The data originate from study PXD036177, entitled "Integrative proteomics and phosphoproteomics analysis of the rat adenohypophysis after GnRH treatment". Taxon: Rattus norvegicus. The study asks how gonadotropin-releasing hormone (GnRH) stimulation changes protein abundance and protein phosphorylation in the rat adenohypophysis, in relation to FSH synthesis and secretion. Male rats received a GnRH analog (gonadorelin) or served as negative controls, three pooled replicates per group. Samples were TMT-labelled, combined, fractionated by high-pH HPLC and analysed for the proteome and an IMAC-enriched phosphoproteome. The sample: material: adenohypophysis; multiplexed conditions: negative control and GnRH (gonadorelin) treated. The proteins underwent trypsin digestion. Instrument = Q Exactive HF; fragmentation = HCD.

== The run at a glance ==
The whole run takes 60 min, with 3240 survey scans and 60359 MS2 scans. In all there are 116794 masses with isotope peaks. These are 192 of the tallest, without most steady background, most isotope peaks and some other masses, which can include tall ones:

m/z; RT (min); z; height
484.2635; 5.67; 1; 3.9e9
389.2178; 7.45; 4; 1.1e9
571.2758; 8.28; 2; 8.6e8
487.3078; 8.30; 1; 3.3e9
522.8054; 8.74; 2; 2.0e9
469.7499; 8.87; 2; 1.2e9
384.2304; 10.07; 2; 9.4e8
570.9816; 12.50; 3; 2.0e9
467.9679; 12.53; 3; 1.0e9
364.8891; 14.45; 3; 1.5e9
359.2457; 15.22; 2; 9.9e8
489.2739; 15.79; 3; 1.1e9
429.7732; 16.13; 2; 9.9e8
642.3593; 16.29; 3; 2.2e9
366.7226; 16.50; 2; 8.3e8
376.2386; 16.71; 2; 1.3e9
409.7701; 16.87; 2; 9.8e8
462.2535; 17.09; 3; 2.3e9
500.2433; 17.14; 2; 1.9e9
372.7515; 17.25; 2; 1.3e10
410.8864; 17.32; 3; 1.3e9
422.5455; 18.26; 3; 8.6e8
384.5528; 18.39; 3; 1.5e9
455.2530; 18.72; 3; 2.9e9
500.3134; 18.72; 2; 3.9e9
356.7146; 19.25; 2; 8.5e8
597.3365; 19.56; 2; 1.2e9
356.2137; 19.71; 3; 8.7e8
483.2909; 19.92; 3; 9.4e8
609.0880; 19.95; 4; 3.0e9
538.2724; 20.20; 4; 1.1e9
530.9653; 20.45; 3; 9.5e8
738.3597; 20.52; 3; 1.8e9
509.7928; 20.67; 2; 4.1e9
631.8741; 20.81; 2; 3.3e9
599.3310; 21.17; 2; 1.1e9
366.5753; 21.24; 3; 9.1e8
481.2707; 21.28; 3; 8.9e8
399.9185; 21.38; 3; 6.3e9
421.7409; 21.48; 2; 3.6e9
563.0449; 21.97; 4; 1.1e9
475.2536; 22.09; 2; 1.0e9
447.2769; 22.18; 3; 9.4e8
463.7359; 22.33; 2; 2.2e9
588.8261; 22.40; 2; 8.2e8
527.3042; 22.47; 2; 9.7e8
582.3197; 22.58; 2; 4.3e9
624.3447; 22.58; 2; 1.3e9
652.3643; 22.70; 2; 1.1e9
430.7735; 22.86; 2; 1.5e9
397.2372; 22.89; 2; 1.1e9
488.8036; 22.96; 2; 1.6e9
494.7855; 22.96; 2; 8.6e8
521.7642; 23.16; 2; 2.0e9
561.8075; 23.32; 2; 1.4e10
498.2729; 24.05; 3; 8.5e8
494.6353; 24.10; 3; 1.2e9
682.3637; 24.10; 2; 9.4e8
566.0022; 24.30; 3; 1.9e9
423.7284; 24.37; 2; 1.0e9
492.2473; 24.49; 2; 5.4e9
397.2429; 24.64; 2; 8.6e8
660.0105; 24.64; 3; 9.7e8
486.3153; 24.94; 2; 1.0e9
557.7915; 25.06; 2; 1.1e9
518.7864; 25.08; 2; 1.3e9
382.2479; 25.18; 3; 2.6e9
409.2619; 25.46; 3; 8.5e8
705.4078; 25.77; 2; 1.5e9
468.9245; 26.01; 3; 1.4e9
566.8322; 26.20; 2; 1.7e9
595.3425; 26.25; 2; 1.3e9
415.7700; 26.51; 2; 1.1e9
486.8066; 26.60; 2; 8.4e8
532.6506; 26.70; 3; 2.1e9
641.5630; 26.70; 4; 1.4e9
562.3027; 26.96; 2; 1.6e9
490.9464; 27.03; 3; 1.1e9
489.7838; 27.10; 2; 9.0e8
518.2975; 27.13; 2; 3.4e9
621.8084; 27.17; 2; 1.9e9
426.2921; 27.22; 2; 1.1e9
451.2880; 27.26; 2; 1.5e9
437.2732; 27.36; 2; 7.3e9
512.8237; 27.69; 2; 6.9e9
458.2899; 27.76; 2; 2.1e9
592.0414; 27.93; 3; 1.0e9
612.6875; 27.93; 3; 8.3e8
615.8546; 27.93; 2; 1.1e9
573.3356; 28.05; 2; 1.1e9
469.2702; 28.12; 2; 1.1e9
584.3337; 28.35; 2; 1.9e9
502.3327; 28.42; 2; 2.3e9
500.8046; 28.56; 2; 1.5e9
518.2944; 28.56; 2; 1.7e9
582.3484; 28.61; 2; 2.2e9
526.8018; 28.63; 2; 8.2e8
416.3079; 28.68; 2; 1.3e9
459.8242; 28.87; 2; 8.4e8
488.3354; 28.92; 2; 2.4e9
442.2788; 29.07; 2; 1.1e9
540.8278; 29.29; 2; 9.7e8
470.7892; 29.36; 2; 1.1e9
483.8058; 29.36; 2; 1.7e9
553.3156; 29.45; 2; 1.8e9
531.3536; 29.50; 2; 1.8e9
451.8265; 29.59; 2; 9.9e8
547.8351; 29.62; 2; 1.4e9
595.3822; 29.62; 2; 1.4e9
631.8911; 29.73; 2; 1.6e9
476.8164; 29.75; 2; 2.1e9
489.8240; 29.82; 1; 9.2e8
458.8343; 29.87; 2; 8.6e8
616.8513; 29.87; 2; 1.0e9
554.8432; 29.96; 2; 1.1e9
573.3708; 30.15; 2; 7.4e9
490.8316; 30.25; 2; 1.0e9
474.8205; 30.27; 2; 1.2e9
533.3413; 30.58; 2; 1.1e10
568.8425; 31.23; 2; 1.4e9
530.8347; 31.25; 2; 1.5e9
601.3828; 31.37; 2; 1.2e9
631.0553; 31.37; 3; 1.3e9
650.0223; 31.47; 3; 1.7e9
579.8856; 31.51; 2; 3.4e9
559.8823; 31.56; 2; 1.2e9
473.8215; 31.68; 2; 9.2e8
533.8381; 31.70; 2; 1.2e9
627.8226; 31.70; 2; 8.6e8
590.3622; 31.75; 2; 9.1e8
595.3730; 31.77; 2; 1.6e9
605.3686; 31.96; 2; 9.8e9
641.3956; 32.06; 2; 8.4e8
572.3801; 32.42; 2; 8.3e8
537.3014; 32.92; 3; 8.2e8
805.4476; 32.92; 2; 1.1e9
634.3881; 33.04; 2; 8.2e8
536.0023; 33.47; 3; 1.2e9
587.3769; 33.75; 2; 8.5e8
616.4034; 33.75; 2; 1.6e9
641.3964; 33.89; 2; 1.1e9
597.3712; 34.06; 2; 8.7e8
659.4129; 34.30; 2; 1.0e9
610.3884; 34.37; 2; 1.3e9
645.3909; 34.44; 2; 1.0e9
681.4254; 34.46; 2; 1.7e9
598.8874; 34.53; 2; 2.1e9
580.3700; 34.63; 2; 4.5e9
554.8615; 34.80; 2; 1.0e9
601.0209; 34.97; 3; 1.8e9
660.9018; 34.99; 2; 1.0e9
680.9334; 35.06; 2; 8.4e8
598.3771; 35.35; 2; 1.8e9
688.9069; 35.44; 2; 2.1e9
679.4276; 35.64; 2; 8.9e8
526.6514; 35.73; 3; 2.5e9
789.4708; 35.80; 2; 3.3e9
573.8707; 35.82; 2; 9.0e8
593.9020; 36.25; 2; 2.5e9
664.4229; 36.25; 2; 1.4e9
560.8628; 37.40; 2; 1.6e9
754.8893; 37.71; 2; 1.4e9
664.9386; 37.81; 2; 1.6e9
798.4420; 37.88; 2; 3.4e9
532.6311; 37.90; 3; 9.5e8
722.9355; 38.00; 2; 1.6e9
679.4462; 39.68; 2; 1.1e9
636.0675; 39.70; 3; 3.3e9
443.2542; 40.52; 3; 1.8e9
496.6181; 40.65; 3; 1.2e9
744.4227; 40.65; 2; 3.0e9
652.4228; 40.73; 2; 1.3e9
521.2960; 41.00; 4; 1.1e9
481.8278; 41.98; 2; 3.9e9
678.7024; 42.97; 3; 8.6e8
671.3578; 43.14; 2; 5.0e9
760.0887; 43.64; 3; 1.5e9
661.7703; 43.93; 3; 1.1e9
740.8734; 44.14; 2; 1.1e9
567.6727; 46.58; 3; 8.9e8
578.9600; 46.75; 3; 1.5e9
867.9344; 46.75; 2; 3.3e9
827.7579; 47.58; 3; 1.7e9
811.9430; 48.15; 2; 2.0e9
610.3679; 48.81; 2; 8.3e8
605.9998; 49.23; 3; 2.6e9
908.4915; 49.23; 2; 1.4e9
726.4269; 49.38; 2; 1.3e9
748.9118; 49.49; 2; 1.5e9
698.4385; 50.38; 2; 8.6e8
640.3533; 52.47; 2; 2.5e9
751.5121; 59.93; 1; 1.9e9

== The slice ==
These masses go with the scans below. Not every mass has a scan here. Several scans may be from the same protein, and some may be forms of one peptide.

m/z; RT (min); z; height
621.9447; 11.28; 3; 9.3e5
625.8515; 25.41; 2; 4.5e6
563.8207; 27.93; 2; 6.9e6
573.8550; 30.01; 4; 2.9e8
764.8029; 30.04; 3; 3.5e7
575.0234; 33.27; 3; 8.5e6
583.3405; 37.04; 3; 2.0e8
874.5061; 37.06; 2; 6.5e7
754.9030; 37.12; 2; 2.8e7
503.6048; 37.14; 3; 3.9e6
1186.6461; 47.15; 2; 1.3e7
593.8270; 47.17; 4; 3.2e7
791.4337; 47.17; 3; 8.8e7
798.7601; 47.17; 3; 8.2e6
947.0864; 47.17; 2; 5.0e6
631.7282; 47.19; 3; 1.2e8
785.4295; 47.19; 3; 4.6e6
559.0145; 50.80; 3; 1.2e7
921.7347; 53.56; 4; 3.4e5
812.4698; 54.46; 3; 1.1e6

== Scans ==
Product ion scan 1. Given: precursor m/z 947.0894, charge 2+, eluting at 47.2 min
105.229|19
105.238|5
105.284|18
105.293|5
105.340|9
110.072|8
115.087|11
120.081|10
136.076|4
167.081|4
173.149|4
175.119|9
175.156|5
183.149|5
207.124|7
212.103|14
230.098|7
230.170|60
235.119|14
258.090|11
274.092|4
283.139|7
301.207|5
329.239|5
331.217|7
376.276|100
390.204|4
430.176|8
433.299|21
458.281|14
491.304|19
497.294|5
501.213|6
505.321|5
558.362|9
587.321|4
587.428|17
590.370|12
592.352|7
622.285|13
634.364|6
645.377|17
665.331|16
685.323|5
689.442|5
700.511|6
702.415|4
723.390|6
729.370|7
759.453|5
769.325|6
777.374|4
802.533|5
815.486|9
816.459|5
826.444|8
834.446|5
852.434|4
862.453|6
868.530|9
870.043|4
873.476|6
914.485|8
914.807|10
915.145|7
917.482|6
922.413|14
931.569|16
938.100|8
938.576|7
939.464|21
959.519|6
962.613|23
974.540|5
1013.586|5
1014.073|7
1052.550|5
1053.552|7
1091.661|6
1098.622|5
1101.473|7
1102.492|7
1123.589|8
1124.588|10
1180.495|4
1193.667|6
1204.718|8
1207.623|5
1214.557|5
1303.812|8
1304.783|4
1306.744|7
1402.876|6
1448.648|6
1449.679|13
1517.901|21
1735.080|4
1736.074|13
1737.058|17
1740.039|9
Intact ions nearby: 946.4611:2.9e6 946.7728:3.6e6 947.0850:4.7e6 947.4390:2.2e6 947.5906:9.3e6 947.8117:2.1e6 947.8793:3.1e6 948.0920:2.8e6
Hits:
* (tmt)-K(tmt)LFDELVVDK(tmt)	99%
Protein: Alpha-1-inhibitor 3 (A1i3, P14046) (or a close relative)
Annotated peaks:
immonium F	120.081
whole tag	230.170
y1	376.276
y2	491.304
b1	587.428
y3	590.370
y4	689.442
b2	700.511
b9++	759.453
y5	802.533
y6	931.569
precursor-NH3++	938.576
b4	962.613
b5	1091.661
y8	1193.667
b6	1204.718
b7	1303.812
y9	1306.744
b8	1402.876
b9	1517.901

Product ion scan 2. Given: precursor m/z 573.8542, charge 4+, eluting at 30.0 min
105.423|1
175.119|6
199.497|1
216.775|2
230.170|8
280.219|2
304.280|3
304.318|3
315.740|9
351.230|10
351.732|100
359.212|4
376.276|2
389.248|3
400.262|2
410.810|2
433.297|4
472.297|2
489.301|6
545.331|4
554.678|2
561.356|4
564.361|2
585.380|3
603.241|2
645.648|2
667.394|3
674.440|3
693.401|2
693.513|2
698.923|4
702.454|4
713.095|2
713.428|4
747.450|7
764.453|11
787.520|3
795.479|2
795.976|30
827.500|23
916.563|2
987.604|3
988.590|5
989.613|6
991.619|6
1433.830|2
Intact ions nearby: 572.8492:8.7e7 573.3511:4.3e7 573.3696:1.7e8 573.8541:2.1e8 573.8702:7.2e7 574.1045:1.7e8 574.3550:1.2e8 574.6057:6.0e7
Hits:
* (tmt)-K(tmt)DPPPK(tmt)DPVIETIR	99%
Protein: Alpha-1-inhibitor 3 (A1i3, P14046) (or a close relative)
Annotated peaks:
y1	175.119
whole tag	230.170
b2++	351.732
y3	389.248
b3++	400.262
b7+++	489.301
b9+++	554.678
internal-PPK(tmt)D	667.394
y10++	698.923
b2	702.454
y6-NH3	713.428
y11++	747.450
internal-PPPK(tmt)D	764.453
y12++	795.976
y7	827.500

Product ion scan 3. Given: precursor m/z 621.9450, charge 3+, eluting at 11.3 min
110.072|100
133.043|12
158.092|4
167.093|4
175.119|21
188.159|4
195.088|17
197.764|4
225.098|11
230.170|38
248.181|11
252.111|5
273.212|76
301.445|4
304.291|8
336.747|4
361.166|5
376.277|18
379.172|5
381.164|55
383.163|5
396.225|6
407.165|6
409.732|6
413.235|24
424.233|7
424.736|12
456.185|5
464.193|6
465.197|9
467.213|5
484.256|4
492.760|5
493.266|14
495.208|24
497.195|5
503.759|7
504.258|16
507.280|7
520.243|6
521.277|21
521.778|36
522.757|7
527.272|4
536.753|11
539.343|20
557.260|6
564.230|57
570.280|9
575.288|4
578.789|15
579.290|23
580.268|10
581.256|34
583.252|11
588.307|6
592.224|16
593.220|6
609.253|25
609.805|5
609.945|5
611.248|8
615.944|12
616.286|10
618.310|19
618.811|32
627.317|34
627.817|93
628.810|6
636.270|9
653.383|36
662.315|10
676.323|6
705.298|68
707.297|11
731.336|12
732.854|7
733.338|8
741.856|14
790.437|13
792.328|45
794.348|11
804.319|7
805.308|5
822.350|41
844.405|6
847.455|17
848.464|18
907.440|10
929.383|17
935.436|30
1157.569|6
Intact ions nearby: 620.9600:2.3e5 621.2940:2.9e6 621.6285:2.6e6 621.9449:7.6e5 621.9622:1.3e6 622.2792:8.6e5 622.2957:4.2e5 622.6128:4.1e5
Hits:
* (tmt)-EESSC(cam)IHSS(-h2o)C(cam)TAER	45%
* (tmt)-EESSC(cam)IHSSC(cam)T(-h2o)AER	30%
* (tmt)-EESSC(cam)IHSSC(cam)TAE(-h2o)R	10%
Protein: Alpha-1-inhibitor 3 (A1i3, P14046) (or a close relative)
Annotated peaks (top candidate):
immonium H	110.072
immonium C(cam)	133.043
y1-NH3	158.092
y1	175.119
whole tag	230.170
y8-H2O++	456.185
y8++	465.197
b7++	536.753
b3	575.288
b8++	580.268
precursor-H2O+++	615.944
y5	636.270
b4	662.315
y6	705.298
y7	792.328
b5	822.350
a6	907.440
y8	929.383
b6	935.436

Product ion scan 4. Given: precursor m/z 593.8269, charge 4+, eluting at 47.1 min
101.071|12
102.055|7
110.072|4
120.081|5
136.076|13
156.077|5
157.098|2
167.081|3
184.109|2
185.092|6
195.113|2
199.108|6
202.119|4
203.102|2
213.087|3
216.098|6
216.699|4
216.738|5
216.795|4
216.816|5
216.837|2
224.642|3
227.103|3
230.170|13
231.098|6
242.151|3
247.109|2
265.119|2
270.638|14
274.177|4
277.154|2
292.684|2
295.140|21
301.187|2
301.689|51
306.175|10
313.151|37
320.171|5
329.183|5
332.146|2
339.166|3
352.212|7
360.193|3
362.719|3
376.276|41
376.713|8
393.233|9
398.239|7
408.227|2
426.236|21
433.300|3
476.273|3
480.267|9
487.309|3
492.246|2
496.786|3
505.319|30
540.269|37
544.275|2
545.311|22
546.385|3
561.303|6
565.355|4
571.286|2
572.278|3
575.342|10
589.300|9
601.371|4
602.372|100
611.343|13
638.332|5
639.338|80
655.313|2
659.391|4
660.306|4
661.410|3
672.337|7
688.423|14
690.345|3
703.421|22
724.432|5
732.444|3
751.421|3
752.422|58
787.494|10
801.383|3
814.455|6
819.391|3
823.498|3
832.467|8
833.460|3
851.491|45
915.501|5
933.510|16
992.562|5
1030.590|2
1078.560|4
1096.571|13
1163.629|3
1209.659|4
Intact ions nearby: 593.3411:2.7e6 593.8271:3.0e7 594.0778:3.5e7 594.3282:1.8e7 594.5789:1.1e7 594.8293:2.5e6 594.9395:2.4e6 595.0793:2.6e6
Hits:
* (tmt)-YM(ox)VLVPSQLYTETPEK(tmt)	99%
Protein: Alpha-1-inhibitor 3 (A1i3, P14046) (or a close relative)
Annotated peaks:
immonium Q	101.071
immonium E	102.055
immonium Y	136.076
internal-PS-CO	157.098
internal-PS-H2O	167.081
internal-PS	185.092
internal-TP	199.108
internal-TE-CO	203.102
internal-TE-H2O	213.087
internal-SQ	216.098
internal-PE	227.103
whole tag	230.170
internal-TE	231.098
internal-QL	242.151
internal-YT-H2O	247.109
internal-YT	265.119
internal-LY	277.154
y3-H2O++	292.684
internal-PSQ-H2O	295.140
y3++	301.689
internal-PSQ	313.151
internal-SQL	329.183
internal-TET	332.146
y4++	352.212
internal-M(ox)VL	360.193
y1	376.276
b1	393.233
internal-PSQL	426.236
b2-CH4SO	476.273
y2-H2O	487.309
internal-SQLY	492.246
y2	505.319
b2	540.269
b3-CH4SO	575.342
internal-PSQLY	589.300
y3	602.372
a3	611.343
b3	639.338
b4-CH4SO	688.423
internal-PSQLYT	690.345
y4	703.421
a4	724.432
b4	752.422
b5-CH4SO	787.494
y5-H2O	814.455
a5	823.498
y5	832.467
b5	851.491
y6-H2O	915.501
y6	933.510
y7-H2O	1078.560
y7	1096.571
b8	1163.629
y8	1209.659

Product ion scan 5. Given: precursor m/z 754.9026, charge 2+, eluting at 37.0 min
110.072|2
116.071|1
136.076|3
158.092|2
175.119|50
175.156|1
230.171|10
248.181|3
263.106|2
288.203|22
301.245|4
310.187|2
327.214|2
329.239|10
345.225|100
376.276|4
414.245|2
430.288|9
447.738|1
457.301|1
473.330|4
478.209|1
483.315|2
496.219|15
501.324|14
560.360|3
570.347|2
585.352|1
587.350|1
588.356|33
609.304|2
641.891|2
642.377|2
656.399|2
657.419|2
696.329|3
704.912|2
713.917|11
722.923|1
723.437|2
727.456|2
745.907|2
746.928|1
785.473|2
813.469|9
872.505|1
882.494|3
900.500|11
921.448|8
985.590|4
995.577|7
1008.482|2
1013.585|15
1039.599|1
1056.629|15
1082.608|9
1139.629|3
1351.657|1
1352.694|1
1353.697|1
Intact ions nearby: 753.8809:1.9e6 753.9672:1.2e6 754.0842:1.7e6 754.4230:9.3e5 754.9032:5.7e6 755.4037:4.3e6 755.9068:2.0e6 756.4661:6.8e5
Hits:
* (tmt)-VTASPQSLC(triox)GLR	90%
Protein: Alpha-1-inhibitor 3 (A1i3, P14046) (or a close relative)
Annotated peaks:
y1-NH3	158.092
y1	175.119
whole tag	230.171
y2	288.203
a1	301.245
y3-H2O	327.214
b1	329.239
y3	345.225
b2	430.288
a3	473.330
y4-H2O	478.209
b3-H2O	483.315
y4	496.219
b3	501.324
a4	560.360
b4-H2O	570.347
b4	588.356
y5	609.304
y6	696.329
a6	785.473
b6	813.469
a7	872.505
b7-H2O	882.494
b7	900.500
y8	921.448
a8	985.590
b8-H2O	995.577
y9	1008.482
b8	1013.585

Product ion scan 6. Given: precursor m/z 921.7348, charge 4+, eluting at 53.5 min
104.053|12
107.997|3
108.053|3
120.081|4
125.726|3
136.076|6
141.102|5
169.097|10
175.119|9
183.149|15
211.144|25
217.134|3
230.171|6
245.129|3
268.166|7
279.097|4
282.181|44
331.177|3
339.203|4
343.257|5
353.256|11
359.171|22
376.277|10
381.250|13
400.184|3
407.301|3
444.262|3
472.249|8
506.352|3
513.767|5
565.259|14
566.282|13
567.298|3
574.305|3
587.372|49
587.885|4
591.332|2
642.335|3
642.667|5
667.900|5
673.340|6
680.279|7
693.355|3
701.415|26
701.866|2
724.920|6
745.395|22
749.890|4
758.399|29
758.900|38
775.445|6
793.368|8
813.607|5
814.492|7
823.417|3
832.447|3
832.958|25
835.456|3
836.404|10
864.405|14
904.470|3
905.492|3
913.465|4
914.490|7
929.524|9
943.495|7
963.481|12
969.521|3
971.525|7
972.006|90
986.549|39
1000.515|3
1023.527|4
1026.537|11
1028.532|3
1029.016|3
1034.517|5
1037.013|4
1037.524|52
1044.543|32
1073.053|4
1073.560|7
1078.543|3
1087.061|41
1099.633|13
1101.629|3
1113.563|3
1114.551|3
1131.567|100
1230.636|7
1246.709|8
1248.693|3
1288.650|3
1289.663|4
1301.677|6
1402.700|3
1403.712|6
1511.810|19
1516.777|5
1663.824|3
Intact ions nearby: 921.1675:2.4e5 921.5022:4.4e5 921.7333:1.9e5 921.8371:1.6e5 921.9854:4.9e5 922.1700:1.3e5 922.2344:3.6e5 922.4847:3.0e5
Hits:
* (tmt)-IK(tmt)LPTYC(cam)NTDYDMVPLAVPAVALDSSTDR	99%
Protein: Alpha-1-inhibitor 3 (A1i3, P14046)
Annotated peaks:
immonium M	104.053
immonium Y	136.076
internal-PA-CO	141.102
internal-PA	169.097
y1	175.119
internal-LP-CO	183.149
internal-LP	211.144
whole tag	230.171
internal-AVP	268.166
internal-DY	279.097
internal-PLA	282.181
internal-AVPA	339.203
b1	343.257
internal-VPLA	381.250
b3++	407.301
b5++	506.352
y5	565.259
y11++	566.282
b6++	587.885
y13-H2O++	642.335
b7++	667.900
y6	680.279
b8++	724.920
b9++	775.445
y7	793.368
b3	813.607
b10++	832.958
y8	864.405
b11-H2O++	905.492
b11++	914.490
y9	963.481
b12++	972.006
b13-NH3++	1029.016
y10	1034.517
b13++	1037.524
b14-NH3++	1078.543
b14++	1087.061
y11-H2O	1113.563
y28+++	1114.551
y11	1131.567
y12	1230.636
y13	1301.677
y15	1511.810

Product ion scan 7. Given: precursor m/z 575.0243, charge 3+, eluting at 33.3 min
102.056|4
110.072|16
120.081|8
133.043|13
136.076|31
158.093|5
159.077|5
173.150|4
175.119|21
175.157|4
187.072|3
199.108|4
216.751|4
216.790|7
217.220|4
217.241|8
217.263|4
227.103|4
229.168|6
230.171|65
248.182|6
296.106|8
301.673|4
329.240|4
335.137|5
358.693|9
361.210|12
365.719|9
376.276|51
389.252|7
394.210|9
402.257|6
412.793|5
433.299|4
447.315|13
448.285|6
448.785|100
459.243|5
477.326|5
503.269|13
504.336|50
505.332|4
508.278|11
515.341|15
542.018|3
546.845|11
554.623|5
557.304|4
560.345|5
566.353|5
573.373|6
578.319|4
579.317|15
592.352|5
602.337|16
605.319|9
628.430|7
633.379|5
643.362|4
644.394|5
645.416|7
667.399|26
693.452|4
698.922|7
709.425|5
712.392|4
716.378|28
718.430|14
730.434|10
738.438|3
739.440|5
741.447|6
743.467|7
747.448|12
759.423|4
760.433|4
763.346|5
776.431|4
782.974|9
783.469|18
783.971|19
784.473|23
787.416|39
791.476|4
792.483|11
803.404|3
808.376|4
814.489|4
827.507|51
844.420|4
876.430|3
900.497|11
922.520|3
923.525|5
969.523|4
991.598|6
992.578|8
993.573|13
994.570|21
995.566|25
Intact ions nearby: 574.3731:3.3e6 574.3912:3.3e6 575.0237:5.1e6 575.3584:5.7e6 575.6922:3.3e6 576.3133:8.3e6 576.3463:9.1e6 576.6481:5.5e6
Against scan 2, this peptide measures about 569.34 Da lighter. Recurring here: that scan's y1, y3, y7 and y10++.
Hits:
* (tmt)-PPK(tmt)DPVIETIR	99%
Protein: Alpha-1-inhibitor 3 (A1i3, P14046) (or a close relative)
Annotated peaks:
immonium E	102.056
y1-NH3	158.093
y1	175.119
whole tag	230.171
y3	389.252
b4++	448.785
b6++	546.845
internal-PK(tmt)DP	667.399
y10++	698.922
b9-H2O++	709.425
b9++	718.430
y7	827.507

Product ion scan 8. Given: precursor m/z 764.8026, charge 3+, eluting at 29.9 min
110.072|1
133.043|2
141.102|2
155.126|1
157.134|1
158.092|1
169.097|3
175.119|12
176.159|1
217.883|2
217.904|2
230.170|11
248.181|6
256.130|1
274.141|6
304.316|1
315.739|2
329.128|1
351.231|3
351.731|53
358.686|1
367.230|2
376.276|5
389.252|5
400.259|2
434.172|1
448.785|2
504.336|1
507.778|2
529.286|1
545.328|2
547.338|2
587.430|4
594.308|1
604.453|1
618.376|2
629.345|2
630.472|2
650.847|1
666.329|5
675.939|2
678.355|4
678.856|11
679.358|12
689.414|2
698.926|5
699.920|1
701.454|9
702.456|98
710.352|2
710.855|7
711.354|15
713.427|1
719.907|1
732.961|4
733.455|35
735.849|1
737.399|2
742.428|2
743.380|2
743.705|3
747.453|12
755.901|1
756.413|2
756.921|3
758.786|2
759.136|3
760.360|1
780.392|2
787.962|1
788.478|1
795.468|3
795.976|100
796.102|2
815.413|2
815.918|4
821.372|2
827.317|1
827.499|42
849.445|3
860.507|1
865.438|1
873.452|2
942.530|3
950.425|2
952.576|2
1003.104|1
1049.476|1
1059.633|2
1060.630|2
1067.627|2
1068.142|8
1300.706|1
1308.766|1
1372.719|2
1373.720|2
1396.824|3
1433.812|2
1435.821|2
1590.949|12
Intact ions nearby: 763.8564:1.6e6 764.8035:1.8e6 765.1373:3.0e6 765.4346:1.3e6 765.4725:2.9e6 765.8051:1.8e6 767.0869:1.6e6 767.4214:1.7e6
Same neutral mass as scan 2, at another charge and at about the same time. Recurring here: scan 2's b2++, b3++, y1, y3, y7, y10++, y11++ and y12++.
Hits:
* (tmt)-K(tmt)DPPPK(tmt)DPVIETIR	99%
Protein: Alpha-1-inhibitor 3 (A1i3, P14046) (or a close relative)
Annotated peaks:
y1-NH3	158.092
y1	175.119
whole tag	230.170
b2++	351.731
y3	389.252
b3++	400.259
b4++	448.785
b1	587.430
b6++	675.939
y10++	698.926
b2	702.456
y6-NH3	713.427
b7++	733.455
y11++	747.453
precursor-NH3+++	759.136
y12++	795.976
y7	827.499
y8	942.530
b11++	952.576
b12++	1003.104
y12	1590.949

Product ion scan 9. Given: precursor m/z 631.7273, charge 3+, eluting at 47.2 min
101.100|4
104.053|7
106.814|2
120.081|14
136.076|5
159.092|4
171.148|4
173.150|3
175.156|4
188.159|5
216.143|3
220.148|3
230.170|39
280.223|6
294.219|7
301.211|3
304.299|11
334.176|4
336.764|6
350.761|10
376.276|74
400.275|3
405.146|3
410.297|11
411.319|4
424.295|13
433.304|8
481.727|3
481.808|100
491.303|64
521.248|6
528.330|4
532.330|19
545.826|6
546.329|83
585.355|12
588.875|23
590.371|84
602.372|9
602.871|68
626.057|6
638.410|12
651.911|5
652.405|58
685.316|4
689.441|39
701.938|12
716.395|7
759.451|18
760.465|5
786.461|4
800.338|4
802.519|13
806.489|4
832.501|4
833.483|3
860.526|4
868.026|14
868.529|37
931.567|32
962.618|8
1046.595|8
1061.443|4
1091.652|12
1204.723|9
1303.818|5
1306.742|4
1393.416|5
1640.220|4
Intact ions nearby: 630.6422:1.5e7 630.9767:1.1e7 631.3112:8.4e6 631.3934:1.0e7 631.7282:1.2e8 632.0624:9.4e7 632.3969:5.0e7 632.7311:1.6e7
Same neutral mass as scan 1, at another charge and at about the same time. Shared peaks include that scan's b9++, y1, y2, y3, y4, y5, y6 and y9.
Hits:
* (tmt)-K(tmt)LFDELVVDK(tmt)	99%
Protein: Alpha-1-inhibitor 3 (A1i3, P14046) (or a close relative)
Annotated peaks:
immonium F	120.081
whole tag	230.170
b1++	294.219
b2++	350.761
y1	376.276
b3++	424.295
b4++	481.808
y2	491.303
b5++	546.329
y3	590.371
b6++	602.871
precursor-NH3+++	626.057
b7++	652.405
y4	689.441
b8++	701.938
b9++	759.451
y5	802.519
y6	931.567
b4	962.618
y7	1046.595
b5	1091.652
b6	1204.723
b7	1303.818
y9	1306.742
Likely also present: (tmt)-AVQGMLDFDYVC(cam)SR, charge 3, m/z 630.64; its peaks: b2 400.275, y4 521.248, b4 585.355, b5 716.395, y8 1061.443

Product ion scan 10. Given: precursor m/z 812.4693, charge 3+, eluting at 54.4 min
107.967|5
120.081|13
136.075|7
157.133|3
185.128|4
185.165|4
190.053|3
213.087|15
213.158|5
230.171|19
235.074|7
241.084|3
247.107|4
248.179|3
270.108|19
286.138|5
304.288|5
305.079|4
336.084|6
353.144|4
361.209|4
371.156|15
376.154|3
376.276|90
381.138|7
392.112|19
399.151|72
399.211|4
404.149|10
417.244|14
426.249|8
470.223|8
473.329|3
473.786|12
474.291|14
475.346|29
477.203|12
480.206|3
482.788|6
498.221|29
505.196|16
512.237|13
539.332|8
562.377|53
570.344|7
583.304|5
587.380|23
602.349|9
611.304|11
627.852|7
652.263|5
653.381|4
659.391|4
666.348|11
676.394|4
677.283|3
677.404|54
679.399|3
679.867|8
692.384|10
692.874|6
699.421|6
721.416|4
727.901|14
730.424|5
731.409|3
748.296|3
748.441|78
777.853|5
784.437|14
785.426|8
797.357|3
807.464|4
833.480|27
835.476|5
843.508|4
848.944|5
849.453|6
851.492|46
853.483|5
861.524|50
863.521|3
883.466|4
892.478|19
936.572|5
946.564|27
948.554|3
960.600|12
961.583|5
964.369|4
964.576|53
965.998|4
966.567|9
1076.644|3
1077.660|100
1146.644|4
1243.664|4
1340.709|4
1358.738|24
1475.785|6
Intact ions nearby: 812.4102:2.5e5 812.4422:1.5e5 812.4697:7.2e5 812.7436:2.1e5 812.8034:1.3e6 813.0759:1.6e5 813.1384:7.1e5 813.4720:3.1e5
Hits:
* (tmt)-MLIYTILPDGEVIADSVK(tmt)	99%
Protein: Alpha-1-inhibitor 3 (A1i3, P14046) (or a close relative)
Annotated peaks:
immonium Y	136.075
internal-IA-CO	157.133
internal-IA	185.128
internal-VI-CO	185.165
internal-PD	213.087
internal-VI	213.158
whole tag	230.171
internal-PDG	270.108
internal-GEV	286.138
b1	361.209
y1	376.276
internal-PDGE	399.151
b2	474.291
y2	475.346
internal-PDGEV	498.221
y3	562.377
b3	587.380
internal-PDGEVI	611.304
y4-H2O	659.391
y4	677.404
y11++	679.867
y12-NH3++	727.901
y5-H2O	730.424
y5-NH3	731.409
y5	748.441
y13-NH3++	784.437
b5-H2O	833.480
y6-H2O	843.508
b5	851.492
y6	861.524
b6-H2O	946.564
y7	960.600
b6	964.576
b7	1077.660
y10-H2O	1243.664
y11	1358.738

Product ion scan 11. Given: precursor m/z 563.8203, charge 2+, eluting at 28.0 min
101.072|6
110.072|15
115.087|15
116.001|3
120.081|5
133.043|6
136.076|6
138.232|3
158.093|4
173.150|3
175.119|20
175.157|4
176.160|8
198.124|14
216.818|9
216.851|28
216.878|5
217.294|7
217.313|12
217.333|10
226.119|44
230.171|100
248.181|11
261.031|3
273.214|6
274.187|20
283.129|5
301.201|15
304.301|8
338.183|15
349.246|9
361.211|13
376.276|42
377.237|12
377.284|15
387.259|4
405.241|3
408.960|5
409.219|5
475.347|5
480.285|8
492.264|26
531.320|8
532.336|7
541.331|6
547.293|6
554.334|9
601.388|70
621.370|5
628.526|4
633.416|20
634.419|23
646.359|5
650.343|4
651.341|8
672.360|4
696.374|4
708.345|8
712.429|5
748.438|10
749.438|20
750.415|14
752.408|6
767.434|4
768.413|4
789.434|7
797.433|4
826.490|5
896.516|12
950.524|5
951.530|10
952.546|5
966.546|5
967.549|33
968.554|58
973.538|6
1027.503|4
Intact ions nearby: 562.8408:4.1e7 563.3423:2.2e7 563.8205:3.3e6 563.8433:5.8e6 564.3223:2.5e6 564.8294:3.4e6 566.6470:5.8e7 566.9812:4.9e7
Hits: not identified

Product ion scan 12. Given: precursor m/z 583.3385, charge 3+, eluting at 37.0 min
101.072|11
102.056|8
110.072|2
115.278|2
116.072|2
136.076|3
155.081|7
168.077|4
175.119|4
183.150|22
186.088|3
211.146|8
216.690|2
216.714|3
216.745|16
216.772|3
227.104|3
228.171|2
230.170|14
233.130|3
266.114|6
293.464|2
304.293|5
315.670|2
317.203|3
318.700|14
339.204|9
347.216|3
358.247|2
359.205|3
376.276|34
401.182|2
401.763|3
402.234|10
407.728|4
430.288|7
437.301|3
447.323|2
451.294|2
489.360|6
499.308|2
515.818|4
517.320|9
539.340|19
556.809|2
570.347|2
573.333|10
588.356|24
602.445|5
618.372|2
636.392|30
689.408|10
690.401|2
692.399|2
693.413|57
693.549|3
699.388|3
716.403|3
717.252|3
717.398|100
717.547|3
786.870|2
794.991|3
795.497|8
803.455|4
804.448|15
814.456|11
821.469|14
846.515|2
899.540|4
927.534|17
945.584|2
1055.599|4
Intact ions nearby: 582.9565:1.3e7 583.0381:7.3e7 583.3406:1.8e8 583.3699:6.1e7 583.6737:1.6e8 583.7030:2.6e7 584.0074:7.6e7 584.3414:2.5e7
Hits:
* (tmt)-SLSAEPIQGPYK(tmt)	99%
Protein: Alpha-1-inhibitor 3 (A1i3, P14046) (or a close relative)
Annotated peaks:
immonium Q	101.072
immonium E	102.056
immonium Y	136.076
internal-GP	155.081
internal-PI-CO	183.150
internal-QG	186.088
internal-PI	211.146
internal-EP	227.104
whole tag	230.170
b1	317.203
y3++	318.700
internal-PIQ	339.204
y4++	347.216
y1	376.276
b2	430.288
b3-H2O	499.308
b3	517.320
y2	539.340
b4-H2O	570.347
b4	588.356
y3	636.392
a5	689.408
y4	693.413
b5-H2O	699.388
y11++	716.403
b5	717.398
y5-NH3	804.448
b6	814.456
y5	821.469
a7	899.540
b7	927.534
b8	1055.599

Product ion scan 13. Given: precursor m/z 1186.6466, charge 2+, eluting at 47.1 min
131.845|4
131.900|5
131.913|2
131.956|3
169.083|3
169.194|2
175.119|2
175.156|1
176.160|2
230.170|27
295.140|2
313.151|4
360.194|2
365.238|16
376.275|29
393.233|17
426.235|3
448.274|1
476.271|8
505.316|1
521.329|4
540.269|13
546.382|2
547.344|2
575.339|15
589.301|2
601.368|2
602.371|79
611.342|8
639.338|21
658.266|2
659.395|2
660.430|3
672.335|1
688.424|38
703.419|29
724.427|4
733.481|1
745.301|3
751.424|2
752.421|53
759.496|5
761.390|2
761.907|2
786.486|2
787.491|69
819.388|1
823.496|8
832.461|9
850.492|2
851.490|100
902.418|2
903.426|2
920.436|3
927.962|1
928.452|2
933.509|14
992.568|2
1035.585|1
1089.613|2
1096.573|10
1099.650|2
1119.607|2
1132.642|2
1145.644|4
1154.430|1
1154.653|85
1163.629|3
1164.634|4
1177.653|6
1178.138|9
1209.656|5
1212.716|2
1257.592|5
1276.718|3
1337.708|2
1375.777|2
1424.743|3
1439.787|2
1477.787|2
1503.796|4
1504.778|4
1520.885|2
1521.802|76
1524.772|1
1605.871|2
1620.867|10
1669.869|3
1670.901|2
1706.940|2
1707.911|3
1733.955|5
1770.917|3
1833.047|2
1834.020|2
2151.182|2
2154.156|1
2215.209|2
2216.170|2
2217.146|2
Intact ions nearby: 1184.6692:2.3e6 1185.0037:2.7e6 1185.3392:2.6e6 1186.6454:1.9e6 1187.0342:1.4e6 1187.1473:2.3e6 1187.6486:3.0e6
Same neutral mass as scan 4, in a different charge state and at about the same time. Recurring here: that scan's y1, y2, y3, y4, y5, y6, y7 and y8.
Hits:
* (tmt)-YM(ox)VLVPSQLYTETPEK(tmt)	99%
Protein: Alpha-1-inhibitor 3 (A1i3, P14046) (or a close relative)
Annotated peaks:
whole tag	230.170
internal-PSQ-H2O	295.140
internal-PSQ	313.151
internal-M(ox)VL	360.194
a1	365.238
y1	376.275
b1	393.233
internal-PSQL	426.235
b2-CH4SO	476.271
y2	505.316
b2	540.269
b3-CH4SO	575.339
internal-PSQLY	589.301
y3	602.371
a3	611.342
b3	639.338
b4-CH4SO	688.424
y4	703.419
a4	724.427
b4	752.421
b5-CH4SO	787.491
a5	823.496
y5	832.461
b5	851.490
y6	933.509
y7	1096.573
b8	1163.629
b8 isotope	1164.634
precursor-NH3++	1178.138
y8	1209.656
b9-CH4SO	1212.716
b9	1276.718
y9	1337.708
b10-CH4SO	1375.777
y10	1424.743
b10	1439.787
y11-H2O	1503.796
y11-NH3	1504.778
y11	1521.802
b12-CH4SO	1605.871
y12	1620.867
b12	1669.869
y13	1733.955
b13	1770.917

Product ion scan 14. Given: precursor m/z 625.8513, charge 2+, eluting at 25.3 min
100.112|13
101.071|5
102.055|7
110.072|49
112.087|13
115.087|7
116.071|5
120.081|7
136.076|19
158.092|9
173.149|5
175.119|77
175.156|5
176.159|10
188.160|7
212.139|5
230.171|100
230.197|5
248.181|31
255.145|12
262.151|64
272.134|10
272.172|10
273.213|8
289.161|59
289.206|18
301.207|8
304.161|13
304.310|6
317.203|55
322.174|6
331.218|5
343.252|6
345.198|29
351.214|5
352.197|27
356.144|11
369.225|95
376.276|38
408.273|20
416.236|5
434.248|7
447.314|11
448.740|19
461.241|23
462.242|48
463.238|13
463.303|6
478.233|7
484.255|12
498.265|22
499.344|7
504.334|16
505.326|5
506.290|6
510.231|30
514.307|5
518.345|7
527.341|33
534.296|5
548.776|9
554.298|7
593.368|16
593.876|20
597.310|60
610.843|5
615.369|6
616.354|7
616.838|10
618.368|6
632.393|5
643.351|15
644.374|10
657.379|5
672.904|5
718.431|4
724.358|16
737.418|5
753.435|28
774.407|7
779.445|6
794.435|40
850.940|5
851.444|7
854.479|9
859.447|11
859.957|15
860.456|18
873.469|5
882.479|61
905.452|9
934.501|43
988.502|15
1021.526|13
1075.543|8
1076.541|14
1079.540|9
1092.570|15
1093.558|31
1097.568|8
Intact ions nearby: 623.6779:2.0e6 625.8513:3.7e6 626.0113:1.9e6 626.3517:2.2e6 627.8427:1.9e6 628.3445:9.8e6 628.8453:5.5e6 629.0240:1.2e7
Hits:
* (tmt)-SPLPQ(deam)EPPR	98%
Protein: Alpha-1-inhibitor 3 (A1i3, P14046)
Annotated peaks:
immonium E	102.055
immonium R-NH3	112.087
y1-NH3	158.092
y1	175.119
whole tag	230.171
y2-NH3	255.145
y2	272.172
a1	289.206
b1	317.203
y3-H2O	351.214
y3-NH3	352.197
internal-PQ(deam)E	356.144
y3	369.225
y4	498.265
a3	499.344
b3	527.341
y6	724.358
b5	753.435
a6	854.479
b6	882.479
y8	934.501

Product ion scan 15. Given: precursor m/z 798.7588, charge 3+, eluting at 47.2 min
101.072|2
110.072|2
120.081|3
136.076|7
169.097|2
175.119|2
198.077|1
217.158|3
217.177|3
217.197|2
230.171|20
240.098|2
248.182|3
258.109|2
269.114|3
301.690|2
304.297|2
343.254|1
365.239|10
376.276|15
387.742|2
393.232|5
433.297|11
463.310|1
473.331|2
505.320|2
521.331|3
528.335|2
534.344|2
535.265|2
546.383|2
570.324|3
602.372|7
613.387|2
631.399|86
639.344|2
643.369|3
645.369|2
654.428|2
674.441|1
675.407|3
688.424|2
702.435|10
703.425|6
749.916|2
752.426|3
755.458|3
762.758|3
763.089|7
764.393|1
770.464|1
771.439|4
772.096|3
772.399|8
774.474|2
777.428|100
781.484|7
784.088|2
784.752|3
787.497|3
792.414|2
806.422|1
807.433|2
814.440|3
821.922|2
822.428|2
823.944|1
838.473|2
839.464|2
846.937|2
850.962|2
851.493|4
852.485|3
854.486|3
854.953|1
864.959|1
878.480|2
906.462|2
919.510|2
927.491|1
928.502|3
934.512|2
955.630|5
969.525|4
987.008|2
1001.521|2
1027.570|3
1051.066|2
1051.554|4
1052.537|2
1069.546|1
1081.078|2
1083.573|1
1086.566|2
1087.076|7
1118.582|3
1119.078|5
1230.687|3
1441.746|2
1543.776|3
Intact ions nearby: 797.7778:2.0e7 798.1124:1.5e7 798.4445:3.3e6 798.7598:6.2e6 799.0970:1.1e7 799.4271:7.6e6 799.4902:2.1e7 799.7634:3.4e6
Against scan 13, this peptide measures about 21.98 Da heavier. Recurring here: scan 13's b1, b3, b4, b5, y1, y2, y3 and y4. Moved by the same mass: that scan's y11 to 1543.776.
Hits:
* (tmt)-YM(ox)VLVPSQLYTETPEK(tmt) with a sodium ion in place of a proton (+21.982 Da) (unlocalised)	90%
Protein: Alpha-1-inhibitor 3 (A1i3, P14046) (or a close relative)
Annotated peaks:
immonium Q	101.072
immonium Y	136.076
whole tag	230.171
y3++	301.690
a1	365.239
y1	376.276
b1	393.232
y2	505.320
y3	602.372
b3	639.344
b4-CH4SO	688.424
y4	703.425
b4	752.426
y11++	772.399
precursor-CH4SO+++	777.428
b5-CH4SO	787.497
y12++	821.922
y12++ isotope	822.428
b5	851.493
y13++	878.480
y14-NH3++	919.510
y15-CH4SO++	969.525
y15++	1001.521
y11	1543.776

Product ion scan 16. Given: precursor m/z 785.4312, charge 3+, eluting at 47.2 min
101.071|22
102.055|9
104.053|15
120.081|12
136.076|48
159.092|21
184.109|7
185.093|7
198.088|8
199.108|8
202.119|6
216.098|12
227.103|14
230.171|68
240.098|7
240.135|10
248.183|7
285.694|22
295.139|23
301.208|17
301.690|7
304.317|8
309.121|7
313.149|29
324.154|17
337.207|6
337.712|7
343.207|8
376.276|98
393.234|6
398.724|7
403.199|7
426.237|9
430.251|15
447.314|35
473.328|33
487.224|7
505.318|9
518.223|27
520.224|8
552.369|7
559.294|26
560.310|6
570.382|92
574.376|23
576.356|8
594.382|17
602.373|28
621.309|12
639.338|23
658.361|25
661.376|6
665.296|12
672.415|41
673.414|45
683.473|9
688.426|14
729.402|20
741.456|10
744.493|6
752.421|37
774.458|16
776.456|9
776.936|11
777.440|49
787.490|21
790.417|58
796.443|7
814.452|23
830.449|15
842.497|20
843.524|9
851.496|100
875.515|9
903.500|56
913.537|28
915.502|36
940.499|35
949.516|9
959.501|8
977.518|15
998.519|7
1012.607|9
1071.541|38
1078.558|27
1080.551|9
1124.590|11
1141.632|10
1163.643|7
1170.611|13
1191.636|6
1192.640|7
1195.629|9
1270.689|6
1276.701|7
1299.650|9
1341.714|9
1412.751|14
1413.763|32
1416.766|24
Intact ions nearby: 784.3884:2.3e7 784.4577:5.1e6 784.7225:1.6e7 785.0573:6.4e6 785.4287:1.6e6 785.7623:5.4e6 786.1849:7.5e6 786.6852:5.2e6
Compared with scan 4, the neutral mass is about 18.01 Da lighter. The peaks in common include that scan's b3, b4, b5, b8, y1, y2, y3 and y3++. Moved by the same mass, divided by the ion's charge: scan 4's y4++ to 343.207, y5 to 814.452, y6 to 915.502, y7 to 1078.558, y8 to 1191.636.
Hits:
* (tmt)-YM(ox)VLVPSQLYTET(-h2o)PEK(tmt)	80%
* (tmt)-YM(ox)VLVPSQLYTE(-h2o)TPEK(tmt)	5%
Protein: Alpha-1-inhibitor 3 (A1i3, P14046) (or a close relative)
Annotated peaks (top candidate):
immonium Q	101.071
immonium E	102.055
immonium M	104.053
immonium Y	136.076
whole tag	230.171
internal-PSQ-H2O	295.139
y3++	301.690
internal-PSQ	313.149
y4++	343.207
y1	376.276
b1	393.234
y5-H2O++	398.724
internal-PSQL	426.237
y2	505.318
y3	602.373
b3	639.338
b4-CH4SO	688.426
b4	752.421
b5-CH4SO	787.490
y5-H2O	796.443
y5	814.452
b5	851.496
y6	915.502
y7	1078.558
b8	1163.643
y8	1191.636
y8 isotope	1192.640
b9	1276.701

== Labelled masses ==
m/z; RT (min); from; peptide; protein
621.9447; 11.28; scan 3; (tmt)-EESSC(cam)IHSS(-h2o)C(cam)TAER (site uncertain); A1i3 (or a close relative)
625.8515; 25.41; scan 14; (tmt)-SPLPQ(deam)EPPR; A1i3
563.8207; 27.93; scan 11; unlabelled; -
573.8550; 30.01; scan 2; (tmt)-K(tmt)DPPPK(tmt)DPVIETIR; A1i3 (or a close relative)
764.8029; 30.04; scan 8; (tmt)-K(tmt)DPPPK(tmt)DPVIETIR; A1i3 (or a close relative)
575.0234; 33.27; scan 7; (tmt)-PPK(tmt)DPVIETIR; A1i3 (or a close relative)
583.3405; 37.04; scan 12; (tmt)-SLSAEPIQGPYK(tmt); A1i3 (or a close relative)
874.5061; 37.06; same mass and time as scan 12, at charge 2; (tmt)-SLSAEPIQGPYK(tmt); A1i3 (or a close relative)
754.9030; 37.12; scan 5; (tmt)-VTASPQSLC(triox)GLR; A1i3 (or a close relative)
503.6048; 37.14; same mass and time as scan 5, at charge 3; (tmt)-VTASPQSLC(triox)GLR; A1i3 (or a close relative)
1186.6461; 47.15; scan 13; (tmt)-YM(ox)VLVPSQLYTETPEK(tmt); A1i3 (or a close relative)
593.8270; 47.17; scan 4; (tmt)-YM(ox)VLVPSQLYTETPEK(tmt); A1i3 (or a close relative)
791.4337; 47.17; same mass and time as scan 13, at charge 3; (tmt)-YM(ox)VLVPSQLYTETPEK(tmt); A1i3 (or a close relative)
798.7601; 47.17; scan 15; (tmt)-YM(ox)VLVPSQLYTETPEK(tmt) plus a sodium ion in place of a proton (+21.982 Da), site not determined; A1i3 (or a close relative)
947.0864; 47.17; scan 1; (tmt)-K(tmt)LFDELVVDK(tmt); A1i3 (or a close relative)
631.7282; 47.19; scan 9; (tmt)-K(tmt)LFDELVVDK(tmt); A1i3 (or a close relative)
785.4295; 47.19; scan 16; (tmt)-YM(ox)VLVPSQLYTET(-h2o)PEK(tmt) (site uncertain); A1i3 (or a close relative)
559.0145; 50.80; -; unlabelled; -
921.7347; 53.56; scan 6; (tmt)-IK(tmt)LPTYC(cam)NTDYDMVPLAVPAVALDSSTDR; A1i3
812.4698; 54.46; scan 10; (tmt)-MLIYTILPDGEVIADSVK(tmt); A1i3 (or a close relative)

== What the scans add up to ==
- Scans 1, 2, 3, 4, 5, 6, 7, 8, 9, 10, 12, 13, 14, 15 and 16: 10 peptides of Alpha-1-inhibitor 3 (A1i3, P14046). These scans cover residues 31-46, 72-81, 193-204, 425-438, 540-557, 587-598, 672-700 and 713-735 of its 1477 residues. 8 of the peptides could also come from a close relative.